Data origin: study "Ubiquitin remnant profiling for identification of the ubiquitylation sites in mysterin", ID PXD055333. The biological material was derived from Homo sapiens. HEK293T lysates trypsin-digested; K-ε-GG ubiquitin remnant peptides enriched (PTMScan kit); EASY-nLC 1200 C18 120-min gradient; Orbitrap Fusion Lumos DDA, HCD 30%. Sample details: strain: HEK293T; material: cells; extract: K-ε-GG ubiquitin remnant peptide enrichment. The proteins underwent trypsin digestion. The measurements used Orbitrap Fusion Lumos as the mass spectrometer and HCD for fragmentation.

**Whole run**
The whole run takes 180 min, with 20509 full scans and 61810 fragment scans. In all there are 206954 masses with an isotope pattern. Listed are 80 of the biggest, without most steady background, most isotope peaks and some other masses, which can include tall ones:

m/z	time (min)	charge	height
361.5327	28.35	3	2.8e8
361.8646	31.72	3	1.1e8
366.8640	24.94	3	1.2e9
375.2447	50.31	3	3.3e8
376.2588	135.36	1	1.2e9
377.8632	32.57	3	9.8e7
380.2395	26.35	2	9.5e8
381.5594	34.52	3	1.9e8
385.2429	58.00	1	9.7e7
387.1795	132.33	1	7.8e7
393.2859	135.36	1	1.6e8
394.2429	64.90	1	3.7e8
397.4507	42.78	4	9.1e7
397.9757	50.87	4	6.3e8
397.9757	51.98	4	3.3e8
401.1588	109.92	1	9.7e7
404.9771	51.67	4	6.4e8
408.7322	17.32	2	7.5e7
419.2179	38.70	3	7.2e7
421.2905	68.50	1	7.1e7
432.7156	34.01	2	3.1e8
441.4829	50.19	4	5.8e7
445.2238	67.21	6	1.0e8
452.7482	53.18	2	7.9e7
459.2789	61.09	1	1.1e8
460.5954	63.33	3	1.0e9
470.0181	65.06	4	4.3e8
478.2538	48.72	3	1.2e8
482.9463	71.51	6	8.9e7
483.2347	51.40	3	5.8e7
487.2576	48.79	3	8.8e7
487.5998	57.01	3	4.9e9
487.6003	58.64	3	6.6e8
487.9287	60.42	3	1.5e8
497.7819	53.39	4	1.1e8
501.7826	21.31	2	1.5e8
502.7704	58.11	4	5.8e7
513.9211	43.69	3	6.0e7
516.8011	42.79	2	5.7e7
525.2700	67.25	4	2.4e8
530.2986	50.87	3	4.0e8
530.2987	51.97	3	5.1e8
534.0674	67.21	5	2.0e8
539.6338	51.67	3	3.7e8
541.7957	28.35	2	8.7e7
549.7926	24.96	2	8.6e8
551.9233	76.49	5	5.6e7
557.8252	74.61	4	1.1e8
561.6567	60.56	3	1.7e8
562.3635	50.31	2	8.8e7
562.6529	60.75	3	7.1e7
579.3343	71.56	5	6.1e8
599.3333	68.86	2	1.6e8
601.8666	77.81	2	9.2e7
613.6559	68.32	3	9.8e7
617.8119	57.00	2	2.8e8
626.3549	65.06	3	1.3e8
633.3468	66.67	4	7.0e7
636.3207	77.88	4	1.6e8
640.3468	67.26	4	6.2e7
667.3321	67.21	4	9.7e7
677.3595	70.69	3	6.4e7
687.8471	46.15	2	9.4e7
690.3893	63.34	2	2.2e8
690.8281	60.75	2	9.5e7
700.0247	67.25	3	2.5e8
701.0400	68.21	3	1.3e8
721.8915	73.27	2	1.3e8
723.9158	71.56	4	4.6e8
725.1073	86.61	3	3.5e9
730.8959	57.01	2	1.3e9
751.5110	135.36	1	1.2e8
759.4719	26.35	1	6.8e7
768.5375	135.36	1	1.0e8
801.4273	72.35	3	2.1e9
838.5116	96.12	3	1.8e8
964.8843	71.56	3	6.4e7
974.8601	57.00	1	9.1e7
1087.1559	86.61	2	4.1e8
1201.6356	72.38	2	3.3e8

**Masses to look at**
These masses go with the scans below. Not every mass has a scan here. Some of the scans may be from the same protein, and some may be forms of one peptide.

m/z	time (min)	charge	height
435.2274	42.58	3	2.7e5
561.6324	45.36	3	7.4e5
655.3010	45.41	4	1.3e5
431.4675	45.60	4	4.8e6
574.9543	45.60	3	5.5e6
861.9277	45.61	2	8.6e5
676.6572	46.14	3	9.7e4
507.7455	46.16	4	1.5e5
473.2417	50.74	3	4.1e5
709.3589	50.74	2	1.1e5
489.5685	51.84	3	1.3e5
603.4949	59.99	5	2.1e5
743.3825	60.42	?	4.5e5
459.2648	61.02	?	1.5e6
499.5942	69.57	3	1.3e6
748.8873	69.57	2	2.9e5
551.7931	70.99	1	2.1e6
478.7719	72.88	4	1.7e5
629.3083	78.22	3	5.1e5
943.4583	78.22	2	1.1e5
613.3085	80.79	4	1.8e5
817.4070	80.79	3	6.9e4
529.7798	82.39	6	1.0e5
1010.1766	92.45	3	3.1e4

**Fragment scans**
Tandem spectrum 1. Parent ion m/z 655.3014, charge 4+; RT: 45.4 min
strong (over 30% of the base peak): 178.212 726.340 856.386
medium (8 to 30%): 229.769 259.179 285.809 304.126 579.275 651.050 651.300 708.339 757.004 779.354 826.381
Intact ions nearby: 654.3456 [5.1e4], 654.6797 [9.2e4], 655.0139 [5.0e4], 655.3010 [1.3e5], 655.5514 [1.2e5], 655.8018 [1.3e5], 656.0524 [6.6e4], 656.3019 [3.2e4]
Best hit: AAAHHYGAQC(+57.02)DKPNK(+114.04)EFMLC(+57.02)R
Probability: 0.70
Competing matches: AAAHHYGAQC(+57.02)DK(+114.04)PNKEFMLC(+57.02)R (prob. 0.20)
From: NADH dehydrogenase [ubiquinone] 1 alpha subcomplex subunit 8 (NDUFA8, P51970)
Assignments (first sequence):
- 579.275: y4
- 726.340: y5
- 856.386: y12^2+
- 651.300: b6
- 779.354: b8

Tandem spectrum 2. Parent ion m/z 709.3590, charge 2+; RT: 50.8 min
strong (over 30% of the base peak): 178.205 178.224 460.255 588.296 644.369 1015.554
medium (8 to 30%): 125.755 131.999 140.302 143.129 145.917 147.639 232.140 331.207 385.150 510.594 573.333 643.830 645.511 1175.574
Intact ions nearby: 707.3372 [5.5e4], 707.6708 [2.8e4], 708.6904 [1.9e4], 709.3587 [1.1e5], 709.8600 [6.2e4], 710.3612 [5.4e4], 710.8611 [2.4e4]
Best hit: ELC(+57.02)EK(+114.04)AIEVGR
Probability: 0.99
Competing matches: none
From: Stress-induced-phosphoprotein 1 (STIP1, P31948)
Assignments:
- 232.140: y2
- 331.207: y3
- 460.255: y4
- 573.333: y5
- 644.369: y6
- 1015.554: y8
- 1175.574: y9
- 588.296: y9^2+
- 385.150: b3-H2O

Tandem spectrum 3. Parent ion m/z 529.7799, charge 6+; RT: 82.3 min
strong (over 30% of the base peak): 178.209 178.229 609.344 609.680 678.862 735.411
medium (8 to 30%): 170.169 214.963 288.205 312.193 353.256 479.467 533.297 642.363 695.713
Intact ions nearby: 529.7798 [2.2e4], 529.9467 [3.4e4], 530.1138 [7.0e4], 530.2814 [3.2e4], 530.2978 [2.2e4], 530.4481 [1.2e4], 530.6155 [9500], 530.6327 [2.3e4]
Best hit: K(+114.04)QQAKFDEC(+57.02)VLDKLGWVRPDLGELSK
Probability: 0.20
Competing matches: KQQAK(+114.04)FDEC(+57.02)VLDKLGWVRPDLGELSK (prob. 0.20); KQQAKFDEC(+57.02)VLDK(+114.04)LGWVRPDLGELSK (prob. 0.15); none of these (prob. 0.45)
From: NADH dehydrogenase [ubiquinone] 1 alpha subcomplex subunit 8 (NDUFA8, P51970), if the peptide is right
Assignments (first sequence):
- 533.297: y5
- 678.862: y12^2+
- 735.411: y13^2+
- 609.344: y16^3+
- 642.363: y17^3+
- 695.713: y18^3+
- 609.680: y16^3+ iso1

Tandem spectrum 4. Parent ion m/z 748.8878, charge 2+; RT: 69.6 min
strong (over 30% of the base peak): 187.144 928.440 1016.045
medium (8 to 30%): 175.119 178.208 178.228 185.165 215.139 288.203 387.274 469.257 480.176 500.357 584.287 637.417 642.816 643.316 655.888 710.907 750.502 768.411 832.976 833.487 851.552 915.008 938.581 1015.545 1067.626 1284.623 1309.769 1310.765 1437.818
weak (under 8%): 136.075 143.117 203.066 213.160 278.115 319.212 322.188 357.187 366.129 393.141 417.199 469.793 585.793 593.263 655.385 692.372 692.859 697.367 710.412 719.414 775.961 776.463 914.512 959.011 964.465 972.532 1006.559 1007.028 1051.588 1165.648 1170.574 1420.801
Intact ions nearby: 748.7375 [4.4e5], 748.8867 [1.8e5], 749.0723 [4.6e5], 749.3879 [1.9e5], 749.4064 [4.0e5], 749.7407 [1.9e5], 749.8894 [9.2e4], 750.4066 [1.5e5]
Best hit: LVNK(+114.04)C(+57.02)ALDFFR
Probability: 0.99
Competing matches: none
From: NADH dehydrogenase [ubiquinone] 1 alpha subcomplex subunit 8 (NDUFA8, P51970)
Assignments:
- 175.119: y1
- 322.188: y2
- 469.257: y3
- 584.287: y4
- 697.367: y5
- 768.411: y6
- 928.440: y7
- 1170.574: y8
- 585.793: y8^2+
- 1284.623: y9
- 642.816: y9^2+
- 213.160: b2
- 185.165: a2
- 643.316: y9^2+ iso1

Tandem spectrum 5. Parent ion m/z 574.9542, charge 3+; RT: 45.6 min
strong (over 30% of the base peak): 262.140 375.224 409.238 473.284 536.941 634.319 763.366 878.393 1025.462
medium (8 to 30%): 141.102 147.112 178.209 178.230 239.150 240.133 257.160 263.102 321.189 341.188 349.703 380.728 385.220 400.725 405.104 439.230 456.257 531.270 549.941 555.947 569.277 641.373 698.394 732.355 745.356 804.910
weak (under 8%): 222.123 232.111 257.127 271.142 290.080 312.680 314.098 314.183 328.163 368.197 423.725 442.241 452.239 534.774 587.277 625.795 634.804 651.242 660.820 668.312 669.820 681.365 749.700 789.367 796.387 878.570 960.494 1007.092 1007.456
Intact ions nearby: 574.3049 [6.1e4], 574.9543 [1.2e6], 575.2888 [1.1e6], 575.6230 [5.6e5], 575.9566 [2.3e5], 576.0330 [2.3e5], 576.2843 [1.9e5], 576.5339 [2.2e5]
Best hit: KQQAK(+114.04)FDEC(+57.02)VLDK
Probability: 0.99
Competing matches: none
From: NADH dehydrogenase [ubiquinone] 1 alpha subcomplex subunit 8 (NDUFA8, P51970)
Assignments:
- 147.112: y1
- 262.140: y2
- 375.224: y3
- 634.319: y5
- 763.366: y6
- 878.393: y7
- 1025.462: y8
- 669.820: y10^2+
- 257.160: b2
- 385.220: b3
- 456.257: b4
- 698.394: b5
- 349.703: b5^2+
- 960.494: b7
- 745.356: y6-H2O
- 1007.456: y8-H2O
- 625.795: y9-NH3^2+
- 660.820: y10-H2O^2+
- 789.367: y12-NH3^2+
- 239.150: b2-H2O
- 240.133: b2-NH3
- 368.197: b3-NH3
- 439.230: b4-NH3
- 681.365: b5-NH3
- 341.188: b5-NH3^2+
- 569.277: parent-NH3^3+
- 263.102: internal FD
- 290.080: internal EC(+57.02)
- 314.183: internal AK(+114.04)
- 328.163: internal QQA
- 442.241: internal QAK(+114.04)

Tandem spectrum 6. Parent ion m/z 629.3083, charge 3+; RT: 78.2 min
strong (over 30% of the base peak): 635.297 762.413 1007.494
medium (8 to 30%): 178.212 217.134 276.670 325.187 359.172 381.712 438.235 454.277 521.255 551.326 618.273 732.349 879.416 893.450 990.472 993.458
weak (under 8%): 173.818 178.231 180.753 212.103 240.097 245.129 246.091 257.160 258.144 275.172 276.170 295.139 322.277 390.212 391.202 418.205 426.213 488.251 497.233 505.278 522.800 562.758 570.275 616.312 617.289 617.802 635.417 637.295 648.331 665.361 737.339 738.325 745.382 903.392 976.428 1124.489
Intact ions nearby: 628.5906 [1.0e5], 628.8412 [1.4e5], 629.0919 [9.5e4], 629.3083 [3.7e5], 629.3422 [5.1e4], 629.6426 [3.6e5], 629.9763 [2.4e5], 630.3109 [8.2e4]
Best hit: K(+114.04)FMNPFNMPNLYQK
Probability: 0.99
Competing matches: none
From: Stress-induced-phosphoprotein 1 (STIP1, P31948)
Assignments:
- 275.172: y2
- 438.235: y3
- 551.326: y4
- 665.361: y5
- 762.413: y6
- 381.712: y6^2+
- 893.450: y7
- 1007.494: y8
- 390.212: b2
- 521.255: b3
- 635.297: b4
- 732.349: b5
- 879.416: b6
- 993.458: b7
- 497.233: b7^2+
- 1124.489: b8
- 562.758: b8^2+
- 257.160: y2-H2O
- 258.144: y2-NH3
- 648.331: y5-NH3
- 745.382: y6-NH3
- 990.472: y8-NH3
- 617.802: y10-NH3^2+
- 617.289: b4-H2O
- 618.273: b4-NH3
- 976.428: b7-NH3
- 212.103: internal NP
- 217.134: internal PF-CO
- 245.129: internal PF
- 246.091: internal MN
- 325.187: internal PNL
- 359.172: internal NPF
- 488.251: internal PNLY
- 616.312: internal PNLYQ

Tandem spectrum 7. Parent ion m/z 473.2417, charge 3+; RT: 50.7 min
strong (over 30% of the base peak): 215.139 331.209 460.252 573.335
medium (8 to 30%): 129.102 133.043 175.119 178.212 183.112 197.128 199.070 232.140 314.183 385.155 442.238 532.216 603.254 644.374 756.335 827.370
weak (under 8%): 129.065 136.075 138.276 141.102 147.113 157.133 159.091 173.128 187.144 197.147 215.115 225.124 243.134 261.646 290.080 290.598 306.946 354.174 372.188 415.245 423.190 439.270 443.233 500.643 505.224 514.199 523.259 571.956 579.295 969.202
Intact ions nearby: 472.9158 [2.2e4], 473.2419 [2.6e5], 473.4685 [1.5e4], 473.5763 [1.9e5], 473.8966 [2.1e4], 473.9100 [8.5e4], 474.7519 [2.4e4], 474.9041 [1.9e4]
The same neutral mass as scan 2, in a different charge state and at about the same time. Shared peaks include scan 2's y2, y3, y4, y5 and y6.
Best hit: ELC(+57.02)EK(+114.04)AIEVGR
Probability: 0.99
Competing matches: none
From: Stress-induced-phosphoprotein 1 (STIP1, P31948)
Assignments:
- 175.119: y1
- 232.140: y2
- 331.209: y3
- 460.252: y4
- 573.335: y5
- 644.374: y6
- 243.134: b2
- 423.190: b6^2+
- 215.115: y2-NH3
- 314.183: y3-NH3
- 442.238: y4-H2O
- 579.295: y9-H2O^2+
- 225.124: b2-H2O
- 385.155: b3-H2O
- 514.199: b4-H2O
- 756.335: b5-H2O
- 827.370: b6-H2O
- 215.139: a2
- 290.080: internal C(+57.02)E
- 372.188: internal EK(+114.04)
- 532.216: internal C(+57.02)EK(+114.04)
- 603.254: internal C(+57.02)EK(+114.04)A
- 133.043: C(cam) immonium

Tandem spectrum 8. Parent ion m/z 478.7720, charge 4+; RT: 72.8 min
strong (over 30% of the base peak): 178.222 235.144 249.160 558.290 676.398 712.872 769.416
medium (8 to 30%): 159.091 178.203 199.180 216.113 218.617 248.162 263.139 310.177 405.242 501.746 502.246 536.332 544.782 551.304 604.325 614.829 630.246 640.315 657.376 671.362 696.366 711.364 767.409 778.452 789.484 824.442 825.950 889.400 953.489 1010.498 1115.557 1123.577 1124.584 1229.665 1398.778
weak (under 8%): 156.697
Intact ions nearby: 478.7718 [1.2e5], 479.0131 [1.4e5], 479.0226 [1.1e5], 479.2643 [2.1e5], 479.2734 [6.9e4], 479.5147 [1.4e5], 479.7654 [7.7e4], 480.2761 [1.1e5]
Best hit: LGWVRPDLGELSK(+114.04)VTK
Probability: 0.85
Competing matches: none of these (prob. 0.15)
From: NADH dehydrogenase [ubiquinone] 1 alpha subcomplex subunit 8 (NDUFA8, P51970)
Assignments:
- 248.162: y2
- 676.398: y5
- 789.484: y6
- 778.452: y13^2+
- 824.442: b7
- 1123.577: b10
- 159.091: W immonium
- 1124.584: b10 iso1

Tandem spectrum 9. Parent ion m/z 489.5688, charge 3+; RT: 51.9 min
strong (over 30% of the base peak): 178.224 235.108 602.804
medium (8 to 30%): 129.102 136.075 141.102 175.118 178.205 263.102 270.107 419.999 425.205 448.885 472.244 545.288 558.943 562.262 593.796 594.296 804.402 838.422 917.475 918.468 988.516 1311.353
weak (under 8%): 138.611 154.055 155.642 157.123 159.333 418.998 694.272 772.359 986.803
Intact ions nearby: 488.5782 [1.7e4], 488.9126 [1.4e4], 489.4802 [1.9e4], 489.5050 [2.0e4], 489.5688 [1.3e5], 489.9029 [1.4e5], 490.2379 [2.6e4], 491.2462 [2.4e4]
Best hit: DFDTALK(+114.04)HYDK
Probability: 0.99
Competing matches: none
From: Stress-induced-phosphoprotein 1 (STIP1, P31948)
Assignments:
- 425.205: y3
- 562.262: y4
- 804.402: y5
- 917.475: y6
- 988.516: y7
- 545.288: y8^2+
- 602.804: y9^2+
- 263.102: b2
- 129.102: y1-H2O
- 593.796: y9-H2O^2+
- 594.296: y9-NH3^2+
- 235.108: a2
- 136.075: Y immonium

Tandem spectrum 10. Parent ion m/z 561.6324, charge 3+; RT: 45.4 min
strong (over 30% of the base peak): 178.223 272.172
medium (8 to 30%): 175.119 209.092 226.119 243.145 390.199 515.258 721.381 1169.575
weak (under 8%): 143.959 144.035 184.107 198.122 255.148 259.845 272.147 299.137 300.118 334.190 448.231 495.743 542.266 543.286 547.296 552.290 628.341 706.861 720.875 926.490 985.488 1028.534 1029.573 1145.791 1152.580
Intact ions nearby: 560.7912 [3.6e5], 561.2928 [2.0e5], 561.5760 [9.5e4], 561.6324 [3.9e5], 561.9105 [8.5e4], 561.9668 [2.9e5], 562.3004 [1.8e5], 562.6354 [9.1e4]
Best hit: NKPSDLGTK(+114.04)LQDPR
Probability: 0.99
Competing matches: none
From: Stress-induced-phosphoprotein 1 (STIP1, P31948)
Assignments:
- 175.119: y1
- 272.172: y2
- 515.258: y4
- 628.341: y5
- 720.875: y12^2+
- 243.145: b2
- 255.148: y2-NH3
- 226.119: b2-NH3
- 300.118: internal PSD
- 721.381: y12^2+ iso1

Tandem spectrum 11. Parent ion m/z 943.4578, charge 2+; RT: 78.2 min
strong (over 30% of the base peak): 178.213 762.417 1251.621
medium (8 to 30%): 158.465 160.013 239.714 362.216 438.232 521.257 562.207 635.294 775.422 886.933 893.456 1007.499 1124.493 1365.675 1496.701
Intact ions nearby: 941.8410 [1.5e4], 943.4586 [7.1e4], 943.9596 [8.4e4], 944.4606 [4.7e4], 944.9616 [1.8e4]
Same neutral mass as scan 6, in a different charge state and at about the same time. Recurring here: that scan's b3, b4, b8, y3, y6, y7 and y8.
Best hit: K(+114.04)FMNPFNMPNLYQK
Probability: 0.99
Competing matches: none
From: Stress-induced-phosphoprotein 1 (STIP1, P31948)
Assignments:
- 438.232: y3
- 762.417: y6
- 893.456: y7
- 1007.499: y8
- 1251.621: y10
- 1365.675: y11
- 1496.701: y12
- 521.257: b3
- 635.294: b4
- 1124.493: b8
- 362.216: a2

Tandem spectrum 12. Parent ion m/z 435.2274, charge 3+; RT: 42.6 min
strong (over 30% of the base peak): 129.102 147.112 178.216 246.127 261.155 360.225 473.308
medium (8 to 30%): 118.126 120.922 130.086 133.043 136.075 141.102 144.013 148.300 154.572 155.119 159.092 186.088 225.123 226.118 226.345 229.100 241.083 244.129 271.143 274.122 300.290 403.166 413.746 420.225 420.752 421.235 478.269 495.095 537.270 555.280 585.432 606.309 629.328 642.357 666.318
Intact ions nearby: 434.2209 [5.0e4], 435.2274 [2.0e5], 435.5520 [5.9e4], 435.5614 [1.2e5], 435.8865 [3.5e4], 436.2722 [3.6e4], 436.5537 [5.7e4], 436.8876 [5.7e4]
Best hit: C(+57.02)LEEGK(+114.04)LVNK
Probability: 0.99
Competing matches: none
From: NADH dehydrogenase [ubiquinone] 1 alpha subcomplex subunit 8 (NDUFA8, P51970)
Assignments:
- 147.112: y1
- 261.155: y2
- 360.225: y3
- 473.308: y4
- 274.122: b2
- 403.166: b3
- 129.102: y1-H2O
- 130.086: y1-NH3
- 244.129: y2-NH3
- 133.043: a1
- 246.127: a2

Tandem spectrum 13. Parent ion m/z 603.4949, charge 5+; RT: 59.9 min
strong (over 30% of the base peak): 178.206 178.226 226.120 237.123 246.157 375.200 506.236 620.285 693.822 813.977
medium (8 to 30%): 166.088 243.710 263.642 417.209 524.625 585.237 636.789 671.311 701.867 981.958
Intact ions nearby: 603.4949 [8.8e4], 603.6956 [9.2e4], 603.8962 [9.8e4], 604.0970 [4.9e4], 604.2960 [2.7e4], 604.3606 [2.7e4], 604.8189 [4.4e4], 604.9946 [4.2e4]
Best hit: TYEEGLKHEANNPQLK(+114.04)EGLQNMEAR
Probability: 0.60
Competing matches: TYEEGLK(+114.04)HEANNPQLKEGLQNMEAR (prob. 0.30)
From: Stress-induced-phosphoprotein 1 (STIP1, P31948)
Assignments (first sequence):
- 246.157: y2
- 375.200: y3
- 506.236: y4
- 620.285: y5
- 701.867: y11^2+
- 636.789: b11^2+
- 693.822: b12^2+
- 237.123: a2
- 226.120: internal PQ

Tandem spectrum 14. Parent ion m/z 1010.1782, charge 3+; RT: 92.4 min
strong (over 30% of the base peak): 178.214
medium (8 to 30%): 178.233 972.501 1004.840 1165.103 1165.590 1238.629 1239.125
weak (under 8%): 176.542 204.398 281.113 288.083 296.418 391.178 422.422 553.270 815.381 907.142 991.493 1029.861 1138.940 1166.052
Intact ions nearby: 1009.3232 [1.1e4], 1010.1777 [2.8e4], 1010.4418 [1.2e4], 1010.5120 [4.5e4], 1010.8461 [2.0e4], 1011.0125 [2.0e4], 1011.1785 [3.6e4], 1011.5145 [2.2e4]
Best hit: (-17.03)-QQAK(+114.04)FDEC(+57.02)VLDKLGWVRPDLGELSK
Probability: 0.55
Competing matches: none of these (prob. 0.45)
From: NADH dehydrogenase [ubiquinone] 1 alpha subcomplex subunit 8 (NDUFA8, P51970), if the peptide is right
Assignments:
- 1165.103: y20^2+
- 1238.629: y21^2+
- 553.270: b4
- 815.381: b6
- 1239.125: y21^2+ iso1

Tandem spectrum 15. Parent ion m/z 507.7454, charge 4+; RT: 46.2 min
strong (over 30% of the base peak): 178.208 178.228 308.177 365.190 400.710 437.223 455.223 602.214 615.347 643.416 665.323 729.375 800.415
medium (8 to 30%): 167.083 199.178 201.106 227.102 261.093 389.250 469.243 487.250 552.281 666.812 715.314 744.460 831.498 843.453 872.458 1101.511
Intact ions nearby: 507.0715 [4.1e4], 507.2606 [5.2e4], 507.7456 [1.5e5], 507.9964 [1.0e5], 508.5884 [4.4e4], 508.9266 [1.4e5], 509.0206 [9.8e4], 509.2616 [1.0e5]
Best hit: ETK(+114.04)PEPMEEDLPENKK
Probability: 0.90
Competing matches: none
From: Stress-induced-phosphoprotein 1 (STIP1, P31948)
Assignments:
- 389.250: y3
- 615.347: y5
- 308.177: y5^2+
- 843.453: y7
- 665.323: y11^2+
- 455.223: b3-H2O
- 552.281: b4-H2O
- 469.243: internal K(+114.04)PE
- 602.214: internal PMEED

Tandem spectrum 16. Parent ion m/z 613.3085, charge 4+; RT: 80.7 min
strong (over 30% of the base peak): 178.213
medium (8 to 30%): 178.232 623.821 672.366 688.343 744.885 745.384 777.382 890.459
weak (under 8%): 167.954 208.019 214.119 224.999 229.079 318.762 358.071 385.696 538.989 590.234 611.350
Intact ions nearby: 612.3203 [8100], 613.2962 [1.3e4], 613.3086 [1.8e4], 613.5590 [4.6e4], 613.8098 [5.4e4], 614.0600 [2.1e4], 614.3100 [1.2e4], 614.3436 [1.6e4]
Best hit: WLYEQIEIEGGEIIHNK(+114.04)HAG
Probability: 0.90
Competing matches: none
From: ARL14 effector protein (ARL14EP, Q8N8R7)
Assignments:
- 777.382: y6
- 890.459: y7
- 623.821: y11^2+
- 688.343: y12^2+
- 744.885: y13^2+
- 745.384: y13^2+ iso1

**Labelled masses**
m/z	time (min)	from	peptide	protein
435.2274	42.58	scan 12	C(+57.02)LEEGK(+114.04)LVNK	NDUFA8
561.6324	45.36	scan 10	NKPSDLGTK(+114.04)LQDPR	STIP1
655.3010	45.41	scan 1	AAAHHYGAQC(+57.02)DKPNK(+114.04)EFMLC(+57.02)R (site uncertain)	NDUFA8
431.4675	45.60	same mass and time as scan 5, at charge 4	KQQAK(+114.04)FDEC(+57.02)VLDK	NDUFA8
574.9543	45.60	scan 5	KQQAK(+114.04)FDEC(+57.02)VLDK	NDUFA8
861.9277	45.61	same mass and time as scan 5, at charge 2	KQQAK(+114.04)FDEC(+57.02)VLDK	NDUFA8
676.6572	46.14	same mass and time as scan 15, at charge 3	ETK(+114.04)PEPMEEDLPENKK	STIP1
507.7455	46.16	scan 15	ETK(+114.04)PEPMEEDLPENKK	STIP1
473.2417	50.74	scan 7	ELC(+57.02)EK(+114.04)AIEVGR	STIP1
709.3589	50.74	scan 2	ELC(+57.02)EK(+114.04)AIEVGR	STIP1
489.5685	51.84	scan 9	DFDTALK(+114.04)HYDK	STIP1
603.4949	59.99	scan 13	TYEEGLKHEANNPQLK(+114.04)EGLQNMEAR (site uncertain)	STIP1
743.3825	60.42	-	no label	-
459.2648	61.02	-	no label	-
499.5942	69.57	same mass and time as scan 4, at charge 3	LVNK(+114.04)C(+57.02)ALDFFR	NDUFA8
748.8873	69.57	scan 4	LVNK(+114.04)C(+57.02)ALDFFR	NDUFA8
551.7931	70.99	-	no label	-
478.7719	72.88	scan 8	LGWVRPDLGELSK(+114.04)VTK	NDUFA8
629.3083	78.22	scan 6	K(+114.04)FMNPFNMPNLYQK	STIP1
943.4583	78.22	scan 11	K(+114.04)FMNPFNMPNLYQK	STIP1
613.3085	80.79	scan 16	WLYEQIEIEGGEIIHNK(+114.04)HAG	ARL14EP
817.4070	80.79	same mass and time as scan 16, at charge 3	WLYEQIEIEGGEIIHNK(+114.04)HAG	ARL14EP
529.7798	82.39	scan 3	K(+114.04)QQAKFDEC(+57.02)VLDKLGWVRPDLGELSK (only a guess)	NDUFA8, if the peptide is right
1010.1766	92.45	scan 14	(-17.03)-QQAK(+114.04)FDEC(+57.02)VLDKLGWVRPDLGELSK (uncertain)	NDUFA8, if the peptide is right

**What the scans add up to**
- Scans 1, 4, 5, 8 and 12: 5 peptides of NADH dehydrogenase [ubiquinone] 1 alpha subcomplex subunit 8 (NDUFA8, P51970). These scans cover residues 27-47, 56-72 and 102-130 of its 172 residues. Scans 3 and 14 may belong here too.
- Scans 2, 6, 7, 9, 10, 11, 13 and 15: 6 peptides of Stress-induced-phosphoprotein 1 (STIP1, P31948). These scans cover residues 94-118, 123-136, 161-174, 208-223, 240-250 and 280-290 of its 543 residues.